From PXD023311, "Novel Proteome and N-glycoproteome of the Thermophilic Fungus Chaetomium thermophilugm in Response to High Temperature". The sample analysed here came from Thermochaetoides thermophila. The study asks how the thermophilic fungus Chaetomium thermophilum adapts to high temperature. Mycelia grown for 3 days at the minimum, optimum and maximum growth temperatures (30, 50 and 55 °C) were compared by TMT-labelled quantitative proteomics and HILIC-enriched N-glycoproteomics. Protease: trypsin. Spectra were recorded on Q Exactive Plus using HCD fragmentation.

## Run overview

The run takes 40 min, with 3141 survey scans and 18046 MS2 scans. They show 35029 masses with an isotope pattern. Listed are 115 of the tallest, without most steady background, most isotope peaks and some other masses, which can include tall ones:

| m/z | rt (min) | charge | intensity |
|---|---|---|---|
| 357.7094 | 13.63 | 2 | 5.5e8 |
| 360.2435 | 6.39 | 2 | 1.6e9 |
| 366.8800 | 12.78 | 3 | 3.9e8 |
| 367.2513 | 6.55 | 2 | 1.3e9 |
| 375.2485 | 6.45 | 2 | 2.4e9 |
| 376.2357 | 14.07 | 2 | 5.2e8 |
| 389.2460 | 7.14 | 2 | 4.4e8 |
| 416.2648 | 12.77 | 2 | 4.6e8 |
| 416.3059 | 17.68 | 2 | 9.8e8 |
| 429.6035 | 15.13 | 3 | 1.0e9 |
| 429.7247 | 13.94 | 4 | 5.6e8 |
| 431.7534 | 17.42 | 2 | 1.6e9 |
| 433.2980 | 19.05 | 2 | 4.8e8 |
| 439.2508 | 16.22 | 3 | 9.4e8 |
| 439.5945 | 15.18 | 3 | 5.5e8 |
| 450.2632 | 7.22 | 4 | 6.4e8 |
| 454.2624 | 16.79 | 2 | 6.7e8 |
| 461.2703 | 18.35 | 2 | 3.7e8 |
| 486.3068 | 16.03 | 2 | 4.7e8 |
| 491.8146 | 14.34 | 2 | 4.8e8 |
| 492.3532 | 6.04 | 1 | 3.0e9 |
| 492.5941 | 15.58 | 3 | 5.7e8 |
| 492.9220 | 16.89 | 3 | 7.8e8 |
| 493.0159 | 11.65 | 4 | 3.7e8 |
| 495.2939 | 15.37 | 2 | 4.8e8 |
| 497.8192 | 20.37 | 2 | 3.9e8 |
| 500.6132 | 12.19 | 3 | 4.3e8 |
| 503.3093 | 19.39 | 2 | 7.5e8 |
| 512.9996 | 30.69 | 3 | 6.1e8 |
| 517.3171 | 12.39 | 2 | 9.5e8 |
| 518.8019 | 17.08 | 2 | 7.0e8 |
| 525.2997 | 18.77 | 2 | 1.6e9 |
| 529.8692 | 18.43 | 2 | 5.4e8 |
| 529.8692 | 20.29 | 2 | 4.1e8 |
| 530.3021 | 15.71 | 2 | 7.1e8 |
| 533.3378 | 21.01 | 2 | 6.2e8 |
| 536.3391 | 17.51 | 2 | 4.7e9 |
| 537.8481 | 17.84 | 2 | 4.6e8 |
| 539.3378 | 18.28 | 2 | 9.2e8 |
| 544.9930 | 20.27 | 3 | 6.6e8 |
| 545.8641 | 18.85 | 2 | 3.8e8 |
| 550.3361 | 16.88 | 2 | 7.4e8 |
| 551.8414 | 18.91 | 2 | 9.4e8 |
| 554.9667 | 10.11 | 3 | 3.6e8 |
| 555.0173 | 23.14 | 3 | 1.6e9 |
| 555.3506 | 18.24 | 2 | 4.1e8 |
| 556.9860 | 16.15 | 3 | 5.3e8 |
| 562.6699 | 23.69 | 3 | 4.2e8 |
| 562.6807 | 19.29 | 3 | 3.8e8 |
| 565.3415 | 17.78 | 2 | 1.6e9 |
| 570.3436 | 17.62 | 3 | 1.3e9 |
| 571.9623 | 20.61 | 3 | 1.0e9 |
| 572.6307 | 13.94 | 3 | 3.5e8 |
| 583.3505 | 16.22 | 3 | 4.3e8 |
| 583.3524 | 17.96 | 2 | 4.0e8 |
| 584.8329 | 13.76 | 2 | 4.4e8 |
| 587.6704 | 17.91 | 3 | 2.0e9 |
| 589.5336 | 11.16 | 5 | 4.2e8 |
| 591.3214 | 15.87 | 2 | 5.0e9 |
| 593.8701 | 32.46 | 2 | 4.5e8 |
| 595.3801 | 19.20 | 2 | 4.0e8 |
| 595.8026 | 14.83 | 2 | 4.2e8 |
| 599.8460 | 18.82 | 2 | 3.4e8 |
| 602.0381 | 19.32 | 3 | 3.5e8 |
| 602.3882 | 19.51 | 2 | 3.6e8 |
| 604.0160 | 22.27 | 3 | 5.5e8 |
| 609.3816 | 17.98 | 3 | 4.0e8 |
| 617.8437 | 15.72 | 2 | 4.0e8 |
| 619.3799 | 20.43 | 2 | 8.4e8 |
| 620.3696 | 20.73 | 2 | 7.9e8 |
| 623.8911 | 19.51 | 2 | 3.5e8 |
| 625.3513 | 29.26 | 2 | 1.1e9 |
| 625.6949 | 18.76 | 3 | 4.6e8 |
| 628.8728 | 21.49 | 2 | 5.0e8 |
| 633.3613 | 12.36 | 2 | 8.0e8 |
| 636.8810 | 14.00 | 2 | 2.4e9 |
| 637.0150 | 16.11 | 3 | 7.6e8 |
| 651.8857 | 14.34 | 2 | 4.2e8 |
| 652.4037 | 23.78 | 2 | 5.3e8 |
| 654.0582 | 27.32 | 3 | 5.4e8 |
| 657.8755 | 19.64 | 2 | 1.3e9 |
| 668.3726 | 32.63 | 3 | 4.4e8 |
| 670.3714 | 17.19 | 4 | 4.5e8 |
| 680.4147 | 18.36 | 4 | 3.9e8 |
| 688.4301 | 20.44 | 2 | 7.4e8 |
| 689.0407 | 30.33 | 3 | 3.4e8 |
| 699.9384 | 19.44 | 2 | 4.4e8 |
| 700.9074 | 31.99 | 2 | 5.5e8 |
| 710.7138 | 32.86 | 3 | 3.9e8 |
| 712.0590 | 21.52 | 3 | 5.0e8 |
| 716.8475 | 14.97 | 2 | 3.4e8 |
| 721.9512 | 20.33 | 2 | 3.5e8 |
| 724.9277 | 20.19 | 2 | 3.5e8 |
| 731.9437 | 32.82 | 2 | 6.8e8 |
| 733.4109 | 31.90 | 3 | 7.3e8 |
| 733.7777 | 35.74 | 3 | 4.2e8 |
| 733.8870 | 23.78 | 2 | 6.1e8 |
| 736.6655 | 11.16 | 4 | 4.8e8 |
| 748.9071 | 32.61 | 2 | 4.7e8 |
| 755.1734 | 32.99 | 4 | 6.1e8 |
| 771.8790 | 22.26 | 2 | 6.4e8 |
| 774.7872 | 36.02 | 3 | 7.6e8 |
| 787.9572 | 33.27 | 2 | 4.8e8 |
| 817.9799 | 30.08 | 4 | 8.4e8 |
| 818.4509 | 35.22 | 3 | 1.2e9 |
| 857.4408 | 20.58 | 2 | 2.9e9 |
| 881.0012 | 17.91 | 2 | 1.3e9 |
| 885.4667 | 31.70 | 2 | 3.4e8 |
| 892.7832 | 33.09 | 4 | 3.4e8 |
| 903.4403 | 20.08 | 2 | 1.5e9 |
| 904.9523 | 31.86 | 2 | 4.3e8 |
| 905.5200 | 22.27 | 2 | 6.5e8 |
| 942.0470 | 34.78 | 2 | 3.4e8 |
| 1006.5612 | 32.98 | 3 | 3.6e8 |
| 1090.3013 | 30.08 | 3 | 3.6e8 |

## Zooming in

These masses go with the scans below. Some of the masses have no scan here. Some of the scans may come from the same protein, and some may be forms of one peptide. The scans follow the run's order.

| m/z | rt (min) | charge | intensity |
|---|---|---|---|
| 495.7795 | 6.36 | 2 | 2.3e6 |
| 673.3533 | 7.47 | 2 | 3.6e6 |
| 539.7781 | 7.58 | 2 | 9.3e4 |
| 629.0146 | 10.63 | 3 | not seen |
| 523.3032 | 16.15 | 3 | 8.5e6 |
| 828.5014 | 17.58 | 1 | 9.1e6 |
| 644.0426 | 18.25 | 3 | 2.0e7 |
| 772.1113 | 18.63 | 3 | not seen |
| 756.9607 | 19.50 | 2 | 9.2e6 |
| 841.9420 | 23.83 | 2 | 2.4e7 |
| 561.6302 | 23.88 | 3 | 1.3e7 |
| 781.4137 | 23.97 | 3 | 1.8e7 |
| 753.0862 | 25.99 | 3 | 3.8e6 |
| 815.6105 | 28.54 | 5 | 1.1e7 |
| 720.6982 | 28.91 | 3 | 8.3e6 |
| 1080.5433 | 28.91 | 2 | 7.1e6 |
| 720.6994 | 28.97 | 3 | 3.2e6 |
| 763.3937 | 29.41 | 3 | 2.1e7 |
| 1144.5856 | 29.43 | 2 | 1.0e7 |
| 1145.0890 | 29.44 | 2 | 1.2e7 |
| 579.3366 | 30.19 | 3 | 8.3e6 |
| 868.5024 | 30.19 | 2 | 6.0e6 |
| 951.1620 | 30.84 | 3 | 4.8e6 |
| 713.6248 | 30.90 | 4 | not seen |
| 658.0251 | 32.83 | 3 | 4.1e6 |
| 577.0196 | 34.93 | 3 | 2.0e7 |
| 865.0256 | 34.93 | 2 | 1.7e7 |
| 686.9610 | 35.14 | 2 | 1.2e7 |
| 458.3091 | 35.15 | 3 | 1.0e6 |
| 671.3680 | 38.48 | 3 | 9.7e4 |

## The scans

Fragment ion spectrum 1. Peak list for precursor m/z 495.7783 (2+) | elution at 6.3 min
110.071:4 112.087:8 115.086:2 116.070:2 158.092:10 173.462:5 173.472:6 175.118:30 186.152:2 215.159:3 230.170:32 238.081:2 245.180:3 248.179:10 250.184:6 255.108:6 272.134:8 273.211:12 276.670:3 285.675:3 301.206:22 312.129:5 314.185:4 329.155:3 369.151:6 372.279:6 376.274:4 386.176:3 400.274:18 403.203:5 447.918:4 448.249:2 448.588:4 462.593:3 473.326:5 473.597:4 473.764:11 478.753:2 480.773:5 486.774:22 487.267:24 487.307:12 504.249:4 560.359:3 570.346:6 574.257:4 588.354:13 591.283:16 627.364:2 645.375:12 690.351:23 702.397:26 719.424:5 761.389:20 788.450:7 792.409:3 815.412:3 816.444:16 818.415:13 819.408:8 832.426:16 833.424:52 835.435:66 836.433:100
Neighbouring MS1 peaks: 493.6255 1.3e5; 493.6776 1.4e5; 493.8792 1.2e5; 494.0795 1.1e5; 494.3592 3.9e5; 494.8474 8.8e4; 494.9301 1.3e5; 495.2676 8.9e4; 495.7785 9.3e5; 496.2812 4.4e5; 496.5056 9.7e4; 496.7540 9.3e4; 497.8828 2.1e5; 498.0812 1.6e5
ID: (tmt)-AVSTGGNR (confident)
Protein: Uncharacterized protein (CTHT_0005490, G0RY55, Chaetomium thermophilum)
Identified fragments:
- immonium R-NH3, 112.087
- y1-NH3, 158.092
- y1, 175.118
- cleaved tag, 230.170
- y2-NH3, 272.134
- a1, 273.211
- b1, 301.206
- y3-NH3, 329.155
- a2, 372.279
- y4-NH3, 386.176
- b2, 400.274
- y4, 403.203
- precursor-H2O^2+, 486.774
- precursor-NH3^2+, 487.267
- b3, 487.307
- y5, 504.249
- a4, 560.359
- b4-H2O, 570.346
- y6-NH3, 574.257
- b4, 588.354
- y6, 591.283
- b5-H2O, 627.364
- b5, 645.375
- y7, 690.351
- b6, 702.397
- a7, 788.450
- b7, 816.444

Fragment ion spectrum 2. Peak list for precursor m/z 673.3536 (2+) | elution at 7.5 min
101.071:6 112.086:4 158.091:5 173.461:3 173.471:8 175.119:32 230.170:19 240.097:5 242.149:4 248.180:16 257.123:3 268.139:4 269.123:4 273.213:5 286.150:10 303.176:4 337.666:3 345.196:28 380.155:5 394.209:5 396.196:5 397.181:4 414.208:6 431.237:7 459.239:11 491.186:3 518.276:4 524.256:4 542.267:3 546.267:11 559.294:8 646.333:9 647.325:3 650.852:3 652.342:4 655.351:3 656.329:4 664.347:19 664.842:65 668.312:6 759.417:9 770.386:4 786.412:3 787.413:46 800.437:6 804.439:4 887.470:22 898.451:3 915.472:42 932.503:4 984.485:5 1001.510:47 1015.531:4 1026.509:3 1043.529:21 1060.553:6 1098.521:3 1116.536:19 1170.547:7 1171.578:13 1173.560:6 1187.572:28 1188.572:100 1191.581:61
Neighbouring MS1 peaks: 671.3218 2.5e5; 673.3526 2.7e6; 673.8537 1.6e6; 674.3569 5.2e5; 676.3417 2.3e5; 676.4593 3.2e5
ID: (tmt)-DNSQLQQQR (confident)
Protein: Uncharacterized protein (CTHT_0019780, G0S360, Chaetomium thermophilum)
Identified fragments:
- immonium Q, 101.071
- immonium R-NH3, 112.086
- y1-NH3, 158.091
- y1, 175.119
- cleaved tag, 230.170
- internal QL, 242.149
- internal QQ, 257.123
- y2-NH3, 286.150
- y2, 303.176
- b1, 345.196
- y3-NH3, 414.208
- y3, 431.237
- b2, 459.239
- a3, 518.276
- y4-NH3, 542.267
- b3, 546.267
- y4, 559.294
- y5-NH3, 655.351
- precursor-H2O^2+, 664.347
- precursor-NH3^2+, 664.842
- a5, 759.417
- b5-NH3, 770.386
- b5, 787.413
- y6, 800.437
- y7, 887.470
- b6-NH3, 898.451
- b6, 915.472
- y8-NH3, 984.485
- y8, 1001.510
- a7, 1015.531
- b7-NH3, 1026.509
- b7, 1043.529
- b8, 1171.578

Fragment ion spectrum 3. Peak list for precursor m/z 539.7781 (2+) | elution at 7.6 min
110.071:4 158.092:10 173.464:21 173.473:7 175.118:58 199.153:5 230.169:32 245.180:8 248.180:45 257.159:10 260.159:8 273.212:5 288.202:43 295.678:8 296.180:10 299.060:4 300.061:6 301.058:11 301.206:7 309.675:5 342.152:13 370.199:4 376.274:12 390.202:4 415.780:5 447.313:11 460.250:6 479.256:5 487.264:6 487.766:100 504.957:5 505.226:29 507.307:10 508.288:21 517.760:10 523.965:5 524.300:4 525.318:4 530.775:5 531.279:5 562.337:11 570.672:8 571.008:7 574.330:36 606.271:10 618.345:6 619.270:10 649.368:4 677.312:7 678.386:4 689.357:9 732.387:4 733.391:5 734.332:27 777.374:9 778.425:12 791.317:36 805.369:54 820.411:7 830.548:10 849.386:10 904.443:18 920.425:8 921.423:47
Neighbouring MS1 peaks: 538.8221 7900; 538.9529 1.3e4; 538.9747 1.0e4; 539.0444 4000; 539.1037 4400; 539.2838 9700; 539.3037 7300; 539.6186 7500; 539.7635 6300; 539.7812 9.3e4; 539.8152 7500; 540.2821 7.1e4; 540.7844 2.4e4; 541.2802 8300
ID: (tmt)-C(cam)DTAGAVR (confident)
Protein: Ribosomal protein L19 (CTHT_0047080, G0S9T3, Chaetomium thermophilum)
Identified fragments:
- y1-NH3, 158.092
- y1, 175.118
- cleaved tag, 230.169
- y2-NH3, 257.159
- b1, 390.202
- b2, 505.226
- precursor-H2O^2+, 530.775
- precursor-H2O^2+ M+1, 531.279
- y6, 574.330
- b3, 606.271
- b4, 677.312
- y7, 689.357
- b5, 734.332
- a6, 777.374
- b6, 805.369
- b7, 904.443

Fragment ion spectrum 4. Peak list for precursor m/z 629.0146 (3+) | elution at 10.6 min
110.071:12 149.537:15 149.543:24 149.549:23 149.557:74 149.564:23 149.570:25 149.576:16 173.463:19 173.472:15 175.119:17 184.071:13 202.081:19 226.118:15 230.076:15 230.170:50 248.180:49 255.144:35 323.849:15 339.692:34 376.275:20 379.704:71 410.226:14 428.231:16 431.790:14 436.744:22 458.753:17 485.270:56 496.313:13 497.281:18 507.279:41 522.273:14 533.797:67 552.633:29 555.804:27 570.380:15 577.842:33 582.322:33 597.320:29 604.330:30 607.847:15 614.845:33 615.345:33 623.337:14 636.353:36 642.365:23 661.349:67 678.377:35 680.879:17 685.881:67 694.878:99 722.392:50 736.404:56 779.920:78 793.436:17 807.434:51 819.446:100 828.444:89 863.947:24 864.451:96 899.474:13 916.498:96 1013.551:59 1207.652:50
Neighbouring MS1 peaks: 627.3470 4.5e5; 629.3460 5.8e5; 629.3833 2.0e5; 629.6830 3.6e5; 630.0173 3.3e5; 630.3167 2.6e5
ID: (tmt)-YERPPPPPPQPQPR (confident)
Protein: mitogen-activated protein kinase (CTHT_0022860, G0S4H6, Chaetomium thermophilum)
Identified fragments:
- y1, 175.119
- internal PQ, 226.118
- cleaved tag, 230.170
- y2-NH3, 255.144
- b3^2+, 339.692
- b4-NH3^2+, 379.704
- y7^2+, 410.226
- b5-NH3^2+, 428.231
- b5^2+, 436.744
- y8^2+, 458.753
- b6^2+, 485.270
- y4, 497.281
- y9^2+, 507.279
- b2, 522.273
- b7^2+, 533.797
- y10^2+, 555.804
- b8^2+, 582.322
- y11^2+, 604.330
- precursor-NH3^3+, 623.337
- b3-NH3, 661.349
- b3, 678.377
- b10^2+, 694.878
- y6, 722.392
- b12^2+, 807.434
- y7, 819.446
- y8-NH3, 899.474
- y8, 916.498
- y9, 1013.551
- y11, 1207.652

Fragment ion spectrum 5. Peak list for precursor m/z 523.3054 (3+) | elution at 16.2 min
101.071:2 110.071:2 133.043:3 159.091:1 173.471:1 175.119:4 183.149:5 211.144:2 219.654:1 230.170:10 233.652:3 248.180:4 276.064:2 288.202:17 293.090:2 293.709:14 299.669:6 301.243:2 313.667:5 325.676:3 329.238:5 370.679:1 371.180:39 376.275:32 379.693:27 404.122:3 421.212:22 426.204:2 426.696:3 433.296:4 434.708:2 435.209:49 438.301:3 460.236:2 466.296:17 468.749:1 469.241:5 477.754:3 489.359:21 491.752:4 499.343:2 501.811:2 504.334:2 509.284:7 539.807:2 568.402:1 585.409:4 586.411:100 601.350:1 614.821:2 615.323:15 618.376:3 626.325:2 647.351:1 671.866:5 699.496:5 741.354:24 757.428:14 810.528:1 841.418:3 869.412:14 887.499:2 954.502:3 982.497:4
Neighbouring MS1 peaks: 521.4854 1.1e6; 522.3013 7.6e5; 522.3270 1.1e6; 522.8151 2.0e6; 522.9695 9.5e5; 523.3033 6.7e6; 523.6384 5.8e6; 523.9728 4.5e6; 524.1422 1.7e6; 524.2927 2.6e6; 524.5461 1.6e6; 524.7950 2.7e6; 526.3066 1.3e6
ID: (tmt)-VHC(cam)DQLPLK(tmt) (confident)
Protein: RNB domain-containing protein (CTHT_0027950, G0S7F4, Chaetomium thermophilum)
Identified fragments:
- immonium Q, 101.071
- immonium H, 110.071
- immonium C(cam), 133.043
- internal LP-CO, 183.149
- internal LP, 211.144
- cleaved tag, 230.170
- b2^2+, 233.652
- internal C(cam)D, 276.064
- y3^2+, 293.709
- a1, 301.243
- b3^2+, 313.667
- b1, 329.238
- b4^2+, 371.180
- y1, 376.275
- internal C(cam)DQ, 404.122
- b5-H2O^2+, 426.204
- b5-NH3^2+, 426.696
- b5^2+, 435.209
- a2, 438.301
- b2, 466.296
- y2, 489.359
- b6^2+, 491.752
- y3-H2O, 568.402
- y3, 586.411
- b3, 626.325
- y4, 699.496
- b4, 741.354
- y5-NH3, 810.528
- a5, 841.418
- b5, 869.412
- a6, 954.502
- b6, 982.497

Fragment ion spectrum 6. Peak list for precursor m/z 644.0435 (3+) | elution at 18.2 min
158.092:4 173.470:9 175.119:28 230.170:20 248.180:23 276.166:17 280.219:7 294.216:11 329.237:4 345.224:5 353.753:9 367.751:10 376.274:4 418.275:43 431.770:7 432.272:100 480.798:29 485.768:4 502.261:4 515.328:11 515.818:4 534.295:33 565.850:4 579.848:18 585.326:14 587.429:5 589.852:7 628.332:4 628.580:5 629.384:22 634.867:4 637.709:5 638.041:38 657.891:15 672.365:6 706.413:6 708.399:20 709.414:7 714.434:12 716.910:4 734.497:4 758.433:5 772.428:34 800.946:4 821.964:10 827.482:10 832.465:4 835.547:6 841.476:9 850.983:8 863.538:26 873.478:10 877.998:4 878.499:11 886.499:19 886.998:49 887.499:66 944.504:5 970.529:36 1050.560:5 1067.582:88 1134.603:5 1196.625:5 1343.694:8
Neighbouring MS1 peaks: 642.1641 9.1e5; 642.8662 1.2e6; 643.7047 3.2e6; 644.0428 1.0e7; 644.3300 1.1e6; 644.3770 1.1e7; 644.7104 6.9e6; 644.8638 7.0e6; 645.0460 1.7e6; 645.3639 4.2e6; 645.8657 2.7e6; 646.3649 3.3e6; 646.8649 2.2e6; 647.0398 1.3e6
ID: (tmt)-K(tmt)FEPPTQEQVLR (confident)
Protein: Small ribosomal subunit protein mS35 mitochondrial conserved domain-containing protein (CTHT_0045060, G0S998, Chaetomium thermophilum)
Identified fragments:
- y1-NH3, 158.092
- y1, 175.119
- cleaved tag, 230.170
- b1^2+, 294.216
- b2^2+, 367.751
- b3^2+, 432.272
- b4^2+, 480.798
- y8^2+, 485.768
- y4, 515.328
- y9^2+, 534.295
- b6^2+, 579.848
- b1, 587.429
- b7-H2O^2+, 634.867
- precursor-H2O^3+, 638.041
- b8^2+, 708.399
- b2, 734.497
- y6, 772.428
- b10^2+, 821.964
- a3, 835.547
- b3, 863.538
- y7, 873.478
- b11^2+, 878.499
- y8, 970.529
- y9-NH3, 1050.560
- y9, 1067.582
- y10, 1196.625
- y11, 1343.694

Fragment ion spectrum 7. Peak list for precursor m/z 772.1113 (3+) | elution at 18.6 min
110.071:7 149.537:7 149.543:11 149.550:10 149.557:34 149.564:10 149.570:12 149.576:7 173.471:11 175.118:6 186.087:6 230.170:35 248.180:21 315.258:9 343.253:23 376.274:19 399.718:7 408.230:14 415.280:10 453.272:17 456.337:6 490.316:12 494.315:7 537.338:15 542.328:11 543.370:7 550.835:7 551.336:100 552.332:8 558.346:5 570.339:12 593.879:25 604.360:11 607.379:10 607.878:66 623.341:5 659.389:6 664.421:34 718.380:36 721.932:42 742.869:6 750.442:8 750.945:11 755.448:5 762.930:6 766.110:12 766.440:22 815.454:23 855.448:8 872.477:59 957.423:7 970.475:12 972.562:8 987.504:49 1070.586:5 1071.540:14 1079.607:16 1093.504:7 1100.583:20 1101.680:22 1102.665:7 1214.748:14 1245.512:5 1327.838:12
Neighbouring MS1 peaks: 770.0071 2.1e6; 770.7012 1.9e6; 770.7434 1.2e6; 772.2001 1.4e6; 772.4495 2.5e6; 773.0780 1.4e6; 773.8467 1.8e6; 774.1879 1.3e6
ID: (tmt)-K(tmt)LEASNILN(deam)GPNNNK(tmt) (confident)
Protein: mitogen-activated protein kinase (CTHT_0022860, G0S4H6, Chaetomium thermophilum)
Identified fragments:
- cleaved tag, 230.170
- y1, 376.274
- y5-NH3^2+, 399.718
- y5^2+, 408.230
- b3^2+, 415.280
- y2, 490.316
- b5^2+, 494.315
- b6-H2O^2+, 542.328
- b6^2+, 551.336
- y3, 604.360
- b7^2+, 607.878
- b8^2+, 664.421
- b9^2+, 721.932
- b10^2+, 750.442
- b10^2+ M+1, 750.945
- precursor-H2O^3+, 766.110
- precursor-NH3^3+, 766.440
- y5, 815.454
- y6-NH3, 855.448
- y6, 872.477
- y7-NH3, 970.475
- y7, 987.504
- y8, 1100.583
- b7, 1214.748
- b8, 1327.838

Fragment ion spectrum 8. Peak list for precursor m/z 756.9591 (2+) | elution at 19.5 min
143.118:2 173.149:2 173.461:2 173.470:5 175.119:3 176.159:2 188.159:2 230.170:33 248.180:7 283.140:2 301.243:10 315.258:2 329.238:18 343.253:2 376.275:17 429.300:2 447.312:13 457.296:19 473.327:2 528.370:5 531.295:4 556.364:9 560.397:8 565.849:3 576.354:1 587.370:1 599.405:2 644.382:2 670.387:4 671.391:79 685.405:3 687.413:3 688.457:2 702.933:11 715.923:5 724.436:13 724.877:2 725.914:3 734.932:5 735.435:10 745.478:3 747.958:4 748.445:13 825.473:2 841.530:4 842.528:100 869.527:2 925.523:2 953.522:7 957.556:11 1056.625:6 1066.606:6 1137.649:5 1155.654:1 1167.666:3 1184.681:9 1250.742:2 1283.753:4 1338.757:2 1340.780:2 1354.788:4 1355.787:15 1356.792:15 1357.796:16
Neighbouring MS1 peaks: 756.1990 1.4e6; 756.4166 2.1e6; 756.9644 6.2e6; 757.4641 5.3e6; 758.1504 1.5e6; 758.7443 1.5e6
ID: (tmt)-VQVDPGQLAK(tmt) (confident)
Protein: Ribosomal protein L19 (CTHT_0047080, G0S9T3, Chaetomium thermophilum)
Identified fragments:
- cleaved tag, 230.170
- internal PGQ, 283.140
- a1, 301.243
- b1, 329.238
- y1, 376.275
- a2, 429.300
- y2, 447.312
- b2, 457.296
- a3, 528.370
- b3, 556.364
- y3, 560.397
- b4, 671.391
- y4, 688.457
- y5, 745.478
- precursor-H2O^2+, 747.958
- precursor-NH3^2+, 748.445
- y6, 842.528
- a7, 925.523
- b7, 953.522
- y7, 957.556
- y8, 1056.625
- b8, 1066.606
- b9, 1137.649
- y9, 1184.681

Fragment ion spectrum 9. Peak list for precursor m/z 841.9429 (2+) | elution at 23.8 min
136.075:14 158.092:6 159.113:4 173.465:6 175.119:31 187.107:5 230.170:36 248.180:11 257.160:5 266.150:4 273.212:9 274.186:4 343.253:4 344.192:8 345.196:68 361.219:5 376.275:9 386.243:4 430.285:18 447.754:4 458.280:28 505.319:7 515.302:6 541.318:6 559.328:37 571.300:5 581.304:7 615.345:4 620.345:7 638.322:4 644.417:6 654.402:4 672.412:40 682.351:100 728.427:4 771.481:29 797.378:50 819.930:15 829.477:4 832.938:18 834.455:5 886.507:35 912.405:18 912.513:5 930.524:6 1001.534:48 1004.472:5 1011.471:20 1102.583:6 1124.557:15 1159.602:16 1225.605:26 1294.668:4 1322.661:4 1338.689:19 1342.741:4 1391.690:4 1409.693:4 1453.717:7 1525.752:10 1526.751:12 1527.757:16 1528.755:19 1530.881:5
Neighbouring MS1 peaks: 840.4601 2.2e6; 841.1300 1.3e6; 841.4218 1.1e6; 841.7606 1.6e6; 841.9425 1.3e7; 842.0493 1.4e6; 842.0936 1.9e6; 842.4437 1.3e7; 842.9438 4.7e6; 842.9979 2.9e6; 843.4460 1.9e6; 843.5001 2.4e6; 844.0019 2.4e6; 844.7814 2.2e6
ID: (tmt)-DITLVDDTGYSVR (confident)
Protein: Replication protein A subunit (CTHT_0051760, G0SDH1, Chaetomium thermophilum)
Identified fragments:
- immonium Y, 136.075
- y1-NH3, 158.092
- internal SV-CO, 159.113
- y1, 175.119
- internal SV, 187.107
- cleaved tag, 230.170
- y2-NH3, 257.160
- y2, 274.186
- y3-NH3, 344.192
- b1, 345.196
- y3, 361.219
- a2, 430.285
- b2, 458.280
- b3-H2O, 541.318
- b3, 559.328
- y5, 581.304
- a4, 644.417
- b4-H2O, 654.402
- b4, 672.412
- y6, 682.351
- b5, 771.481
- y7, 797.378
- precursor-H2O^2+, 832.938
- b6, 886.507
- y8, 912.405
- b7, 1001.534
- y9, 1011.471
- b8, 1102.583
- y10, 1124.557
- b9, 1159.602
- y11, 1225.605
- a10, 1294.668
- b10, 1322.661
- y12, 1338.689
- b11-H2O, 1391.690
- b11, 1409.693

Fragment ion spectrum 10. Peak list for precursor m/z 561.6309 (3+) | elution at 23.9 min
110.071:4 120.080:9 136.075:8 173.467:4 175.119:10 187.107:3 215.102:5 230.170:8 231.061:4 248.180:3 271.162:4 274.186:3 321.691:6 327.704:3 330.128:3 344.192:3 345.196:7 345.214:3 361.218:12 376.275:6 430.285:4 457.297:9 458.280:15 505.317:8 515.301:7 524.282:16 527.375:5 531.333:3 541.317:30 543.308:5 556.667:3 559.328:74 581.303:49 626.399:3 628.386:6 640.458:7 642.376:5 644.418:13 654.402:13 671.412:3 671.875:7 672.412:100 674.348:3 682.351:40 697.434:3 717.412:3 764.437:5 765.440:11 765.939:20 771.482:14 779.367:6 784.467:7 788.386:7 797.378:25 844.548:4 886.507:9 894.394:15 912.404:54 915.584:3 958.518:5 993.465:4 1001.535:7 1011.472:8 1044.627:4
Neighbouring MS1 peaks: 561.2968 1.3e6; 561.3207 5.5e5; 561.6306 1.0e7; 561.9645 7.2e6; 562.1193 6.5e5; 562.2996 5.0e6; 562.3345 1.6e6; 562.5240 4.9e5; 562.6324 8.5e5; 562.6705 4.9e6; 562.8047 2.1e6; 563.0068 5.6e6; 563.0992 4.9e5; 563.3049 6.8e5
The same neutral mass as scan 9, at another charge and at about the same time. Shared peaks include scan 9's y1, y2, y3, y5, y6, y7, y8 and y9.
ID: (tmt)-DITLVDDTGYSVR (confident)
Protein: Replication protein A subunit (CTHT_0051760, G0SDH1, Chaetomium thermophilum)
Identified fragments:
- immonium Y, 136.075
- y1, 175.119
- internal SV, 187.107
- internal VD, 215.102
- cleaved tag, 230.170
- internal DD, 231.061
- y2, 274.186
- internal VDD, 330.128
- y3-NH3, 344.192
- b1, 345.196
- y3, 361.218
- a2, 430.285
- b2, 458.280
- y4, 524.282
- a3, 531.333
- b3-H2O, 541.317
- b3, 559.328
- y5, 581.303
- a4, 644.418
- b4-H2O, 654.402
- b4, 672.412
- y6, 682.351
- b5, 771.482
- y7-H2O, 779.367
- y7, 797.378
- b6, 886.507
- y8-H2O, 894.394
- y8, 912.404
- y9-H2O, 993.465
- b7, 1001.535
- y9, 1011.472

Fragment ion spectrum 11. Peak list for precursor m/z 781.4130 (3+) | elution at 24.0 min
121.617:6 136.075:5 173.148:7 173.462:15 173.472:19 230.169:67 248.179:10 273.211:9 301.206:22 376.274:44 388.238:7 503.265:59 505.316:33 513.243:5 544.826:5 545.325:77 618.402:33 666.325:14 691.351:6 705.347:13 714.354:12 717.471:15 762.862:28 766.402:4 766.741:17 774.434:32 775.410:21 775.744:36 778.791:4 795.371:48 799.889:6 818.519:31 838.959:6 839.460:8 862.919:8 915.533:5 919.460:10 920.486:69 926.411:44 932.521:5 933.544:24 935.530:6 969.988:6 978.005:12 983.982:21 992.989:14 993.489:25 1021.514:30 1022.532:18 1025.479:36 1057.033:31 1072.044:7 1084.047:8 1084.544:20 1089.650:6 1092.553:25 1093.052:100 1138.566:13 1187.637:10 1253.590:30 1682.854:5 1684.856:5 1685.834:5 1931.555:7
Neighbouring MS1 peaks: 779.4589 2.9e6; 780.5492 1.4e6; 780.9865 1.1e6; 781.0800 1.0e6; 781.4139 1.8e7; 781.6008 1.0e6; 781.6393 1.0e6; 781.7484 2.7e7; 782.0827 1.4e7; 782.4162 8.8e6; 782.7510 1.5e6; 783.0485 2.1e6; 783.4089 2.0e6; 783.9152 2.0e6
ID: (tmt)-ASDYEMVIDRDTVIEK(tmt) (confident)
Protein: Replication protein A subunit (CTHT_0051760, G0SDH1, Chaetomium thermophilum)
Identified fragments:
- immonium Y, 136.075
- cleaved tag, 230.169
- a1, 273.211
- b1, 301.206
- y1, 376.274
- b2, 388.238
- b3, 503.265
- y2, 505.316
- y7^2+, 545.325
- y3, 618.402
- b4, 666.325
- b10^2+, 705.347
- y4, 717.471
- b11^2+, 762.862
- y11^2+, 774.434
- precursor-H2O^3+, 775.410
- precursor-NH3^3+, 775.744
- b5, 795.371
- y5, 818.519
- y12^2+, 838.959
- y12^2+ M+1, 839.460
- b13^2+, 862.919
- y6-H2O, 915.533
- b14^2+, 919.460
- y13^2+, 920.486
- b6, 926.411
- y6, 933.544
- y14^2+, 978.005
- b15^2+, 983.982
- y15^2+, 1021.514
- b7, 1025.479
- y7, 1089.650
- b8, 1138.566
- y8-NH3, 1187.637
- b9, 1253.590

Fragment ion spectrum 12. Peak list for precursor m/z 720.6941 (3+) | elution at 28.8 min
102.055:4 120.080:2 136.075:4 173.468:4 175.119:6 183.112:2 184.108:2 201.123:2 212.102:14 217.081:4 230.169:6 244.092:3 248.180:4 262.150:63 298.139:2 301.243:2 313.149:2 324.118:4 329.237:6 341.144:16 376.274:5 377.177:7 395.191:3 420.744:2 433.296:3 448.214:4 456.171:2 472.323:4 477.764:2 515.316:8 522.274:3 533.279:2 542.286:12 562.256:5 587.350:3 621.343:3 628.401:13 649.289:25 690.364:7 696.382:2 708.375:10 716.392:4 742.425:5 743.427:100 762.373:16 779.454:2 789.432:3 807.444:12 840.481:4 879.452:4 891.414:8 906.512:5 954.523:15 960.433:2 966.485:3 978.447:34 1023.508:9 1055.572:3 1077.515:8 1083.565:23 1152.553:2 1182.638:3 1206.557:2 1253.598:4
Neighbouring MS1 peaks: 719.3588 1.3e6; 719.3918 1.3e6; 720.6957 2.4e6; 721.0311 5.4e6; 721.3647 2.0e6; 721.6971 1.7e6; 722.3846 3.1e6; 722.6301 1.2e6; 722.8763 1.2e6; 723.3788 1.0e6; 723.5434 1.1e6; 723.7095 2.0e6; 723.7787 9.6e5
ID: (tmt)-VWLDPNEVSEISNAN(deam)SR (confident)
Protein: Ribosomal protein L19 (CTHT_0047080, G0S9T3, Chaetomium thermophilum)
Identified fragments:
- immonium E, 102.055
- y1, 175.119
- internal IS-H2O, 183.112
- internal PN-CO, 184.108
- internal IS, 201.123
- internal PN, 212.102
- internal SE, 217.081
- cleaved tag, 230.169
- internal NE, 244.092
- y2, 262.150
- a1, 301.243
- b1, 329.237
- internal PNE, 341.144
- y3, 377.177
- y4, 448.214
- internal DPNE, 456.171
- b2, 515.316
- y5, 562.256
- b3, 628.401
- y6, 649.289
- b4, 743.427
- y7, 762.373
- b5, 840.481
- y8, 891.414
- b6, 954.523
- y9-H2O, 960.433
- y9, 978.447
- a7, 1055.572
- y10, 1077.515
- b7, 1083.565
- b8, 1182.638
- y11, 1206.557

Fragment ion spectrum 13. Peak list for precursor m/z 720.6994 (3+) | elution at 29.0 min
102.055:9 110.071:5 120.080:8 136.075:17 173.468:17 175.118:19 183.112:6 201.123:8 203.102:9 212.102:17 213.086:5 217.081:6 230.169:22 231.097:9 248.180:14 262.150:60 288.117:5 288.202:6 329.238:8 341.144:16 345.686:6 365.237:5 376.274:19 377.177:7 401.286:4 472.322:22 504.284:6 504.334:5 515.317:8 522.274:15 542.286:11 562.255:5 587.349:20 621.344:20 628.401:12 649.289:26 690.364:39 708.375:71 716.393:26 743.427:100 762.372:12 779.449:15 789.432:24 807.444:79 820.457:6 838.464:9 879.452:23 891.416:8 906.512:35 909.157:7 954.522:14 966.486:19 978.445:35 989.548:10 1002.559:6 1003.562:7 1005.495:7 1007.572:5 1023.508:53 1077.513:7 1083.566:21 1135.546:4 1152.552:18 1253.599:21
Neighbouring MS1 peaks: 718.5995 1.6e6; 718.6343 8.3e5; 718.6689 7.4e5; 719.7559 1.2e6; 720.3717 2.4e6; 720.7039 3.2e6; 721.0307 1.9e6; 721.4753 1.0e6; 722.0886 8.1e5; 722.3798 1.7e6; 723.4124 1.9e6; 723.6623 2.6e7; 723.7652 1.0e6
The same precursor as scan 12 and at about the same time. The peaks in common include scan 12's y2, y3, y5, y6, y7, y8, y9 and y10.
ID: (tmt)-VWLDPNEVSEISNAN(deam)SR (confident)
Protein: Ribosomal protein L19 (CTHT_0047080, G0S9T3, Chaetomium thermophilum)
Identified fragments:
- immonium E, 102.055
- y1, 175.118
- cleaved tag, 230.169
- y2, 262.150
- b1, 329.238
- internal PNE, 341.144
- y3, 377.177
- b2, 515.317
- y5, 562.255
- b3, 628.401
- y6, 649.289
- b4, 743.427
- y7, 762.372
- y8, 891.416
- b6, 954.522
- y9, 978.445
- y10, 1077.513
- b7, 1083.566

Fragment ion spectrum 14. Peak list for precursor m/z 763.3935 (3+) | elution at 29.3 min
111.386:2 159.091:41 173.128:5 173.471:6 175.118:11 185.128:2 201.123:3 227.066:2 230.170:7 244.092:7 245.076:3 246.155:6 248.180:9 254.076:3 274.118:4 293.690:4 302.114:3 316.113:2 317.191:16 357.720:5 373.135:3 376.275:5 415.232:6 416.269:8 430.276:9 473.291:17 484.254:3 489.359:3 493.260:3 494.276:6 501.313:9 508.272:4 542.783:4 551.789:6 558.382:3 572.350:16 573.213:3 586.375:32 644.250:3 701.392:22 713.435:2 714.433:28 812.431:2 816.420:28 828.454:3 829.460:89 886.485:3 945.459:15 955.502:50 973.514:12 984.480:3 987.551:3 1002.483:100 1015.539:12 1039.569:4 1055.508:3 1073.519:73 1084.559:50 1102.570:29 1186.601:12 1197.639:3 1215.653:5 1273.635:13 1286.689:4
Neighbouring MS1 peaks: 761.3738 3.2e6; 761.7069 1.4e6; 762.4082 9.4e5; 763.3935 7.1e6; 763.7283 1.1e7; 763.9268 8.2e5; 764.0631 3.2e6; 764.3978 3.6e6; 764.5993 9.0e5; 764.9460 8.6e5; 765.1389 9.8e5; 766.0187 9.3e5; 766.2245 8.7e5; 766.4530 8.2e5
ID: (tmt)-SVGLQDWSIAGEDEAAIAAR (confident)
Protein: RNB domain-containing protein (CTHT_0027950, G0S7F4, Chaetomium thermophilum)
Identified fragments:
- immonium W, 159.091
- internal SI-CO, 173.128
- y1, 175.118
- internal IA, 185.128
- internal SI, 201.123
- internal ED-H2O, 227.066
- cleaved tag, 230.170
- internal QD, 244.092
- internal ED, 245.076
- y2, 246.155
- internal WS, 274.118
- internal DW, 302.114
- internal DEA, 316.113
- y3, 317.191
- internal AGED, 373.135
- b2, 416.269
- y4, 430.276
- b3, 473.291
- y5, 501.313
- a4, 558.382
- y6, 572.350
- b4, 586.375
- y7, 701.392
- b5, 714.433
- b6-NH3, 812.431
- y8, 816.420
- b6, 829.460
- y9, 945.459
- y10-H2O, 984.480
- y10, 1002.483
- b7, 1015.539
- y11-H2O, 1055.508
- y11, 1073.519
- b8-H2O, 1084.559
- b8, 1102.570
- y12, 1186.601
- b9-H2O, 1197.639
- b9, 1215.653
- y13, 1273.635
- b10, 1286.689

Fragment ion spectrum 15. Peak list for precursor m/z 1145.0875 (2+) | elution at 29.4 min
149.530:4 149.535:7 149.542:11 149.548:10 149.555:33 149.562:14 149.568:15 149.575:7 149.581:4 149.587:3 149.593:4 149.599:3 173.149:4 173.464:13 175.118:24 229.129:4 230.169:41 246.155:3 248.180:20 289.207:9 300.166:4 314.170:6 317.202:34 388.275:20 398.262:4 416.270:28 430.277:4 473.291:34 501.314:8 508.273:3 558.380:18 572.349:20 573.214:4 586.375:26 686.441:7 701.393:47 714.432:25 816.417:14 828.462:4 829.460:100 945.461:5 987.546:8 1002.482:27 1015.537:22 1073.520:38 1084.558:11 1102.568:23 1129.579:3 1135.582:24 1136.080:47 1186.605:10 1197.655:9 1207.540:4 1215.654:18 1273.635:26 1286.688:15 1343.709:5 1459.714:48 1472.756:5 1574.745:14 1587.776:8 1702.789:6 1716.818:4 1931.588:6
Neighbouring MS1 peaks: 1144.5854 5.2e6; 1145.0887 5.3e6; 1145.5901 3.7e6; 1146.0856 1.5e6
ID: (tmt)-SVGLQDWSIAGEDEAAIAAR via the M+1 peak (confident)
Protein: RNB domain-containing protein (CTHT_0027950, G0S7F4, Chaetomium thermophilum)
Identified fragments:
- y1, 175.118
- y2-NH3, 229.129
- cleaved tag, 230.169
- y2, 246.155
- a1, 289.207
- y3-NH3, 300.166
- b1, 317.202
- a2, 388.275
- b2-H2O, 398.262
- b2, 416.270
- y4, 430.277
- b3, 473.291
- y5, 501.314
- a4, 558.380
- y6, 572.349
- b4, 586.375
- a5, 686.441
- y7, 701.393
- b5, 714.432
- y8, 816.417
- b6, 829.460
- y9, 945.461
- a7, 987.546
- y10, 1002.482
- b7, 1015.537
- y11, 1073.520
- b8-H2O, 1084.558
- b8, 1102.568
- precursor-H2O^2+, 1135.582
- precursor-NH3^2+, 1136.080
- y12, 1186.605
- b9, 1215.654
- y13, 1273.635
- b10, 1286.688
- b11, 1343.709
- y14, 1459.714
- b12, 1472.756
- y15, 1574.745
- b13, 1587.776
- y16, 1702.789
- b14, 1716.818

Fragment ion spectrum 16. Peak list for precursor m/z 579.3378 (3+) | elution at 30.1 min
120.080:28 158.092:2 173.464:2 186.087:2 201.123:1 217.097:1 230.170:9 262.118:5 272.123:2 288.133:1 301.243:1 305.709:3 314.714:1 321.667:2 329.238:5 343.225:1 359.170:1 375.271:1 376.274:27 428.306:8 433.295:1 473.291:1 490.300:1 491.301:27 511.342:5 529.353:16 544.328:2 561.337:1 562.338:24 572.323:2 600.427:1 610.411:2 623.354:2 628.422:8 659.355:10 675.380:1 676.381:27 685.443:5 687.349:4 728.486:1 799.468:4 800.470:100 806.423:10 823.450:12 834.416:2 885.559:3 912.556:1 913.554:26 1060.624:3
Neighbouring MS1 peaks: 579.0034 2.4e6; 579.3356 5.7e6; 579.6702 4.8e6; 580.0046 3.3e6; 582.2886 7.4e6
ID: (tmt)-VVTVGDIFNADK(tmt) (confident)
Protein: Uncharacterized protein (CTHT_0014160, G0S1M7, Chaetomium thermophilum)
Identified fragments:
- immonium F, 120.080
- internal NA-CO, 158.092
- internal NA, 186.087
- internal VT, 201.123
- cleaved tag, 230.170
- internal FN, 262.118
- internal VGD, 272.123
- a1, 301.243
- b1, 329.238
- y1, 376.274
- b2, 428.306
- y2-H2O, 473.291
- y2, 491.301
- b3-H2O, 511.342
- b3, 529.353
- y3-H2O, 544.328
- y3, 562.338
- a4, 600.427
- b4-H2O, 610.411
- b4, 628.422
- y4-NH3, 659.355
- y4, 676.381
- b5, 685.443
- b6, 800.470
- y5-NH3, 806.423
- y5, 823.450
- a7, 885.559
- b7, 913.554
- b8, 1060.624

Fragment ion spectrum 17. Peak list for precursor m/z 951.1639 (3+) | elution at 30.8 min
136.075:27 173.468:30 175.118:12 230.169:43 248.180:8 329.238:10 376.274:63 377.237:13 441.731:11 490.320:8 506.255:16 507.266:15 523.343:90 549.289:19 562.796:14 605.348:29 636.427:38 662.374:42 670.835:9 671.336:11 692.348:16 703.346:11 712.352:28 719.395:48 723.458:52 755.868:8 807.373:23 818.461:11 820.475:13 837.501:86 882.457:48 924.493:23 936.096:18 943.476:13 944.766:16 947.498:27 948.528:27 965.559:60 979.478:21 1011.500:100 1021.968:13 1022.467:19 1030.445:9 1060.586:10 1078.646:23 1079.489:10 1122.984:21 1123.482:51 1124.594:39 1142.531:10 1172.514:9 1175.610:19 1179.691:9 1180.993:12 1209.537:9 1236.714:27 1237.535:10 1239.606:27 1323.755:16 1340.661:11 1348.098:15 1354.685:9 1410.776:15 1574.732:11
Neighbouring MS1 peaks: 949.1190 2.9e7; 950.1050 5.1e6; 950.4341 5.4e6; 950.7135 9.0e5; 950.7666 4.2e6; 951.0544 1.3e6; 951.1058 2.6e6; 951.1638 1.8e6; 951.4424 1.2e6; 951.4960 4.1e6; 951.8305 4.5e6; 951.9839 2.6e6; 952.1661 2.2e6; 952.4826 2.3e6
ID: (tmt)-M(ox)TALGYEIDTTSSGTLQNSLFK(tmt) (confident)
Protein: RNB domain-containing protein (CTHT_0027950, G0S7F4, Chaetomium thermophilum)
Identified fragments:
- immonium Y, 136.075
- cleaved tag, 230.169
- y1, 376.274
- y2, 523.343
- b3, 549.289
- y3, 636.427
- b4, 662.374
- b5, 719.395
- y4, 723.458
- b6-CH4SO, 818.461
- y5-NH3, 820.475
- y5, 837.501
- b6, 882.457
- b7-CH4SO, 947.498
- y6-NH3, 948.528
- y6, 965.559
- b7, 1011.500
- b8-CH4SO, 1060.586
- y7, 1078.646
- b9-CH4SO, 1175.610
- y8, 1179.691
- y9, 1236.714
- b9, 1239.606
- y10, 1323.755
- b10, 1340.661
- y11, 1410.776
Probably co-isolated: (tmt)-VMEQFDYIVYPNR, 2+, precursor 951.98. Ions: y1 175.118, y7 924.493, b6 979.478, b7 1142.531, b9 1354.685, y12 1574.732

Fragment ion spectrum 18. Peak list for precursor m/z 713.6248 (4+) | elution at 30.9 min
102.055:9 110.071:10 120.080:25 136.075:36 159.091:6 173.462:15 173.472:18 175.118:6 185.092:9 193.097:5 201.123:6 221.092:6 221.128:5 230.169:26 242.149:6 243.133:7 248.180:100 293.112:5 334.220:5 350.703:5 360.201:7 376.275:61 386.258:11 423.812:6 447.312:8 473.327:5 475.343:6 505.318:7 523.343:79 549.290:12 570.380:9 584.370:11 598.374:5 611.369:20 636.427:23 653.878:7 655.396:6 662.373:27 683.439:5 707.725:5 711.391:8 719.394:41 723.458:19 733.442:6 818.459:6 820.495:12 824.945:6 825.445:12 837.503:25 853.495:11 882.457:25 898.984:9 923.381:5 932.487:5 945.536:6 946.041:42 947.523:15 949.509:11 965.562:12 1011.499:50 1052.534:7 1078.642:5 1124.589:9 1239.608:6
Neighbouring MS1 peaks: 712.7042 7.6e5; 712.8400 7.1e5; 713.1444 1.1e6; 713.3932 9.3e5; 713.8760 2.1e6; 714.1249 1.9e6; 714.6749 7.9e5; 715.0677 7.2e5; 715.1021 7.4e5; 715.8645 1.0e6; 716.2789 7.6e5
The same neutral mass as scan 17, at another charge and at about the same time. The peaks in common include that scan's b9, y1, y2, y3, y4, y5, y6 and y7.
ID: (tmt)-M(ox)TALGYEIDTTSSGTLQNSLFK(tmt) (confident)
Protein: RNB domain-containing protein (CTHT_0027950, G0S7F4, Chaetomium thermophilum)
Identified fragments:
- immonium E, 102.055
- immonium F, 120.080
- immonium Y, 136.075
- internal GY-CO, 193.097
- internal SL, 201.123
- internal GY, 221.092
- cleaved tag, 230.169
- internal LQ, 242.149
- internal EI, 243.133
- internal YE, 293.112
- y1, 376.275
- y2, 523.343
- b3, 549.290
- b4-CH4SO, 598.374
- y3, 636.427
- b5-CH4SO, 655.396
- b4, 662.373
- b5, 719.394
- y4, 723.458
- b6-CH4SO, 818.459
- y5, 837.503
- b6, 882.457
- y6, 965.562
- b7, 1011.499
- y7, 1078.642
- b8, 1124.589
- b9, 1239.608

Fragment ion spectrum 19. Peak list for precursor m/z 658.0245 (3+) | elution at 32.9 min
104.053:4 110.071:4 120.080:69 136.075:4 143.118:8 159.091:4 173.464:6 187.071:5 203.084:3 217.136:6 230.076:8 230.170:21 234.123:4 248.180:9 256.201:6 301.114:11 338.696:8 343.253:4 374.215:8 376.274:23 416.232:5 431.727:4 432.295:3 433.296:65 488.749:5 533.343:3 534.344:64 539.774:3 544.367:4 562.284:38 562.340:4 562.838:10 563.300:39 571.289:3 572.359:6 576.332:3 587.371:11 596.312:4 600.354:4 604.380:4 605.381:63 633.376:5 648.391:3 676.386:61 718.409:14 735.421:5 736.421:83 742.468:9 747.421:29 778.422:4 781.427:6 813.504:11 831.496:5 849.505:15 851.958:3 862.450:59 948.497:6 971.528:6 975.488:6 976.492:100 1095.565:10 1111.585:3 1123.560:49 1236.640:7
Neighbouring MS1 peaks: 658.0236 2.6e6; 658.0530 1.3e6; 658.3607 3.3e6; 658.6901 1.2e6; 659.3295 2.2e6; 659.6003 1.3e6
ID: (tmt)-DAFIADNFIMATGK(tmt) (confident)
Protein: Ribosomal protein L19 (CTHT_0047080, G0S9T3, Chaetomium thermophilum)
Identified fragments:
- immonium M, 104.053
- immonium F, 120.080
- internal AD, 187.071
- internal MA, 203.084
- internal DN, 230.076
- cleaved tag, 230.170
- internal ADN, 301.114
- y1, 376.274
- b2, 416.232
- y2, 433.296
- y3, 534.344
- b3, 563.300
- y4-H2O, 587.371
- y4, 605.381
- a4, 648.391
- b4, 676.386
- y5-H2O, 718.409
- y5, 736.421
- b5, 747.421
- y6-H2O, 831.496
- y6, 849.505
- b6, 862.450
- a7, 948.497
- b7, 976.492
- a8, 1095.565
- b8, 1123.560
- b9, 1236.640

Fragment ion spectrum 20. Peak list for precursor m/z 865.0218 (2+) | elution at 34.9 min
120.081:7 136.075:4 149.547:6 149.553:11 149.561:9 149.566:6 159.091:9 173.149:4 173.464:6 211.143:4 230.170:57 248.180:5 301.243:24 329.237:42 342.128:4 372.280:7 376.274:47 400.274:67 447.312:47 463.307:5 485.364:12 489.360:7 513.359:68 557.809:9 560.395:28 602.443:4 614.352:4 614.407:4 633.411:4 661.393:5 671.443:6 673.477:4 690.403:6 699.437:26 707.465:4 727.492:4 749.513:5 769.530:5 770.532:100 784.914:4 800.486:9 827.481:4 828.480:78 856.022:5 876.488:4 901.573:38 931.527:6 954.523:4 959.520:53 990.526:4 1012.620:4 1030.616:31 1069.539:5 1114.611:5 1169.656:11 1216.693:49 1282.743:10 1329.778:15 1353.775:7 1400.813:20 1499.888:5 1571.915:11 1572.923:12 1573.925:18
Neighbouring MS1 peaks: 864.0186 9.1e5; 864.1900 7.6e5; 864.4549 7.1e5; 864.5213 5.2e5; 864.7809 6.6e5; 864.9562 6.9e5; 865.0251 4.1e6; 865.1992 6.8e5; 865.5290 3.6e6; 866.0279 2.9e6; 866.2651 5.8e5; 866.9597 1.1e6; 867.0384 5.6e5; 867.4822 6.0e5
ID: (tmt)-VAIWEMPLLAK(tmt) (confident)
Protein: Small ribosomal subunit protein mS35 mitochondrial conserved domain-containing protein (CTHT_0045060, G0S998, Chaetomium thermophilum)
Identified fragments:
- immonium W, 159.091
- internal PL, 211.143
- cleaved tag, 230.170
- a1, 301.243
- b1, 329.237
- a2, 372.280
- y1, 376.274
- b2, 400.274
- y2, 447.312
- a3, 485.364
- b3, 513.359
- y3, 560.395
- a4, 671.443
- y4, 673.477
- b4, 699.437
- y5, 770.532
- a5, 800.486
- b5, 828.480
- precursor-H2O^2+, 856.022
- y6, 901.573
- a6, 931.527
- b6, 959.520
- y7, 1030.616
- b8, 1169.656
- y8, 1216.693
- b9, 1282.743
- y9, 1329.778
- b10, 1353.775
- y10, 1400.813

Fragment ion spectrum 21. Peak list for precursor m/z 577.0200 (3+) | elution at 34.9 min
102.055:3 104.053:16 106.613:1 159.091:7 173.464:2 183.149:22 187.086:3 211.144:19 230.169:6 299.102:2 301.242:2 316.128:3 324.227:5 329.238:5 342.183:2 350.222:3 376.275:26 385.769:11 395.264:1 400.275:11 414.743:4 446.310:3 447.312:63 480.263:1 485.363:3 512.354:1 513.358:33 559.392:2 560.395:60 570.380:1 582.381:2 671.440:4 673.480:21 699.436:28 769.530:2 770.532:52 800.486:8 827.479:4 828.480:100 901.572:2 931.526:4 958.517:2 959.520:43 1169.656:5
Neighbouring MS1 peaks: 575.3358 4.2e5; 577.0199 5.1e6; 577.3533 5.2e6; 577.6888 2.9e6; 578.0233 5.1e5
The same neutral mass as scan 20, at another charge and at about the same time. Shared peaks include that scan's b6, b8, y1, y2, y3, y4, y5 and y6.
ID: (tmt)-VAIWEMPLLAK(tmt) (confident)
Protein: Small ribosomal subunit protein mS35 mitochondrial conserved domain-containing protein (CTHT_0045060, G0S998, Chaetomium thermophilum)
Identified fragments:
- immonium E, 102.055
- immonium M, 104.053
- immonium W, 159.091
- internal PL-CO, 183.149
- internal PL, 211.144
- cleaved tag, 230.169
- a1, 301.242
- internal WE, 316.128
- internal PLL, 324.227
- b1, 329.238
- internal MPL, 342.183
- y1, 376.275
- y5^2+, 385.769
- internal PLLA, 395.264
- b2, 400.275
- y2, 447.312
- a3, 485.363
- b3, 513.358
- y3, 560.395
- a4, 671.440
- y4, 673.480
- b4, 699.436
- y5, 770.532
- a5, 800.486
- b5, 828.480
- y6, 901.572
- a6, 931.526
- b6, 959.520
- b8, 1169.656

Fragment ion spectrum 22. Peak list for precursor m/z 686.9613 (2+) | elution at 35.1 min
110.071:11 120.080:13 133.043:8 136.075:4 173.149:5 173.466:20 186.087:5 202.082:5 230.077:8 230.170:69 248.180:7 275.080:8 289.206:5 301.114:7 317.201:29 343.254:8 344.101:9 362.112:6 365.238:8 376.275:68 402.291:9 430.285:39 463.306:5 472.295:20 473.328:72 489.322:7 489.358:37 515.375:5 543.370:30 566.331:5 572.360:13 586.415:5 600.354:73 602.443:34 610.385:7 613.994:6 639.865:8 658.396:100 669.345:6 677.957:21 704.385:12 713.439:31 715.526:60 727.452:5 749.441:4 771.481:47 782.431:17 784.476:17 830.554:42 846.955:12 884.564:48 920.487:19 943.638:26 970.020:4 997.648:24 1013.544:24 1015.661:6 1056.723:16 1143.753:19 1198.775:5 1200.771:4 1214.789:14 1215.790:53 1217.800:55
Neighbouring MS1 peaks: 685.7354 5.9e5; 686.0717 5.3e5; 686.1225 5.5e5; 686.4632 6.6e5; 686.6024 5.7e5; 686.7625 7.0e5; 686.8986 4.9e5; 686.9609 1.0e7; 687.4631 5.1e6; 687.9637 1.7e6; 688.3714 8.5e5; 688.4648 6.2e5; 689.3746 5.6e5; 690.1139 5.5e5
ID: (tmt)-SLIDILLK(tmt) (confident)
Protein: Ribosomal protein L19 (CTHT_0047080, G0S9T3, Chaetomium thermophilum)
Identified fragments:
- cleaved tag, 230.170
- a1, 289.206
- b1, 317.201
- y1, 376.275
- a2, 402.291
- b2, 430.285
- y2, 489.358
- a3, 515.375
- b3, 543.370
- y3, 602.443
- b4, 658.396
- precursor-H2O^2+, 677.957
- y4, 715.526
- b5, 771.481
- y5, 830.554
- b6, 884.564
- y6, 943.638
- b7, 997.648
- y7, 1056.723

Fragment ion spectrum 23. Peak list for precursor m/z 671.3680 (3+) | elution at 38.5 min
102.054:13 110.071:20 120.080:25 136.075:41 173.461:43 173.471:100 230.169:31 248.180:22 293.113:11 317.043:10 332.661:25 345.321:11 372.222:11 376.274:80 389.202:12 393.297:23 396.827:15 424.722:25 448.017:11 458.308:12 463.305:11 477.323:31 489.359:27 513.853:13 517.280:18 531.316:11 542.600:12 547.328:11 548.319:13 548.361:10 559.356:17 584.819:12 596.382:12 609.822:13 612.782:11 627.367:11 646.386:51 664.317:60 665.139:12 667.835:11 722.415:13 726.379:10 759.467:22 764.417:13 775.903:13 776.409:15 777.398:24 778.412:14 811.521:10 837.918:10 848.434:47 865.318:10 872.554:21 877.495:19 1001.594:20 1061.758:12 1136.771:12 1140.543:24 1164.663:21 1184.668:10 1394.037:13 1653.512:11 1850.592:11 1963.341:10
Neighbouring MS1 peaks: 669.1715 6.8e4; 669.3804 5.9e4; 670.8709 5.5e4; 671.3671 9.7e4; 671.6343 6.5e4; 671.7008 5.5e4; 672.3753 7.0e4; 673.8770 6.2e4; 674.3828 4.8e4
ID: (tmt)-ESAM(ox)IAYELLSTILGR (confident)
Protein: Ribosomal protein L19 (CTHT_0047080, G0S9T3, Chaetomium thermophilum)
Identified fragments:
- immonium E, 102.054
- immonium Y, 136.075
- cleaved tag, 230.169
- y4, 458.308
- b3, 517.280
- y5, 559.356
- y6, 646.386
- b4, 664.317
- y7, 759.467
- b5, 777.398
- b6, 848.434
- y8, 872.554
- y9, 1001.594
- b8, 1140.543
- y10, 1164.663

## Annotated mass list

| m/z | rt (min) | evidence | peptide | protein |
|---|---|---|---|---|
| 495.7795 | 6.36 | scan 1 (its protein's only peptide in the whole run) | (tmt)-AVSTGGNR | Uncharacterized protein (G0RY55) (rests on one peptide) |
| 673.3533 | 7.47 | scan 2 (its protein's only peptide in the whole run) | (tmt)-DNSQLQQQR | Uncharacterized protein (G0S360) (rests on one peptide) |
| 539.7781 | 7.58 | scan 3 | (tmt)-C(cam)DTAGAVR | Ribosomal protein L19 (G0S9T3) |
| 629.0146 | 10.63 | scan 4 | (tmt)-YERPPPPPPQPQPR | mitogen-activated protein kinase (G0S4H6) |
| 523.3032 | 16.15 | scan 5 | (tmt)-VHC(cam)DQLPLK(tmt) | RNB domain-containing protein (G0S7F4) |
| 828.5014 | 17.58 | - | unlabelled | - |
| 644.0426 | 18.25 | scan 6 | (tmt)-K(tmt)FEPPTQEQVLR | Small ribosomal subunit protein mS35 mitochondrial conserved domain-containing protein (G0S998) |
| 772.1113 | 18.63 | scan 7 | (tmt)-K(tmt)LEASNILN(deam)GPNNNK(tmt) | mitogen-activated protein kinase (G0S4H6) |
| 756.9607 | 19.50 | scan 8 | (tmt)-VQVDPGQLAK(tmt) | Ribosomal protein L19 (G0S9T3) |
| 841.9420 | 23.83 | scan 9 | (tmt)-DITLVDDTGYSVR | Replication protein A subunit (G0SDH1) |
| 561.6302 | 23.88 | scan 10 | (tmt)-DITLVDDTGYSVR | Replication protein A subunit (G0SDH1) |
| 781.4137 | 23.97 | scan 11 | (tmt)-ASDYEMVIDRDTVIEK(tmt) | Replication protein A subunit (G0SDH1) |
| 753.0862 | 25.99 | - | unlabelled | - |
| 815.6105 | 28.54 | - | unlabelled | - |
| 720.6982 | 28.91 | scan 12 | (tmt)-VWLDPNEVSEISNAN(deam)SR | Ribosomal protein L19 (G0S9T3) |
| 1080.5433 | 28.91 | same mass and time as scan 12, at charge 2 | (tmt)-VWLDPNEVSEISNAN(deam)SR | Ribosomal protein L19 (G0S9T3) |
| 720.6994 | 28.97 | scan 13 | (tmt)-VWLDPNEVSEISNAN(deam)SR | Ribosomal protein L19 (G0S9T3) |
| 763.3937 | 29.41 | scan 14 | (tmt)-SVGLQDWSIAGEDEAAIAAR | RNB domain-containing protein (G0S7F4) |
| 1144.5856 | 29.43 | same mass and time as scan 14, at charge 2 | (tmt)-SVGLQDWSIAGEDEAAIAAR | RNB domain-containing protein (G0S7F4) |
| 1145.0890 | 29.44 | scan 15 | (tmt)-SVGLQDWSIAGEDEAAIAAR via the M+1 peak | RNB domain-containing protein (G0S7F4) |
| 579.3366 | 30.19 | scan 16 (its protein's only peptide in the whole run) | (tmt)-VVTVGDIFNADK(tmt) | Uncharacterized protein (G0S1M7) (rests on one peptide) |
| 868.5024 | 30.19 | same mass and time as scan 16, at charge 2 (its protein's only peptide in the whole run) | (tmt)-VVTVGDIFNADK(tmt) | Uncharacterized protein (G0S1M7) (rests on one peptide) |
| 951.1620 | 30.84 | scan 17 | (tmt)-M(ox)TALGYEIDTTSSGTLQNSLFK(tmt) | RNB domain-containing protein (G0S7F4) |
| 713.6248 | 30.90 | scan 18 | (tmt)-M(ox)TALGYEIDTTSSGTLQNSLFK(tmt) | RNB domain-containing protein (G0S7F4) |
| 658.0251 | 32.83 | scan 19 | (tmt)-DAFIADNFIMATGK(tmt) | Ribosomal protein L19 (G0S9T3) |
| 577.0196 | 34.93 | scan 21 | (tmt)-VAIWEMPLLAK(tmt) | Small ribosomal subunit protein mS35 mitochondrial conserved domain-containing protein (G0S998) |
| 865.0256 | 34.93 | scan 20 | (tmt)-VAIWEMPLLAK(tmt) | Small ribosomal subunit protein mS35 mitochondrial conserved domain-containing protein (G0S998) |
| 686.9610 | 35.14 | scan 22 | (tmt)-SLIDILLK(tmt) | Ribosomal protein L19 (G0S9T3) |
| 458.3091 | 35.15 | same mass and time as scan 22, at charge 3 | (tmt)-SLIDILLK(tmt) | Ribosomal protein L19 (G0S9T3) |
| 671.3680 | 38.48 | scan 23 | (tmt)-ESAM(ox)IAYELLSTILGR | Ribosomal protein L19 (G0S9T3) |

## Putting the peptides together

- Scans 3, 8, 12, 13, 19, 22 and 23: 6 peptides of Ribosomal protein L19 (CTHT_0047080, G0S9T3, Chaetomium thermophilum). These scans cover residues 711-720, 1418-1433, 1558-1565, 1872-1879, 2494-2507 and 2728-2744 of its 2898 residues.
- Scans 4 and 7: 2 peptides of mitogen-activated protein kinase (CTHT_0022860, G0S4H6, Chaetomium thermophilum). These scans cover residues 406-419 and 782-796 of its 902 residues.
- Scans 5, 14, 15, 17 and 18: 3 peptides of RNB domain-containing protein (CTHT_0027950, G0S7F4, Chaetomium thermophilum). These scans cover residues 710-729, 973-994 and 1143-1151 of its 1348 residues.
- Scans 6, 20 and 21: 2 peptides of Small ribosomal subunit protein mS35 mitochondrial conserved domain-containing protein (CTHT_0045060, G0S998, Chaetomium thermophilum). These scans cover residues 203-213 and 217-228 of its 392 residues.
- Scans 9, 10 and 11: 2 peptides of Replication protein A subunit (CTHT_0051760, G0SDH1, Chaetomium thermophilum). These scans cover residues 273-288 and 345-357 of its 617 residues.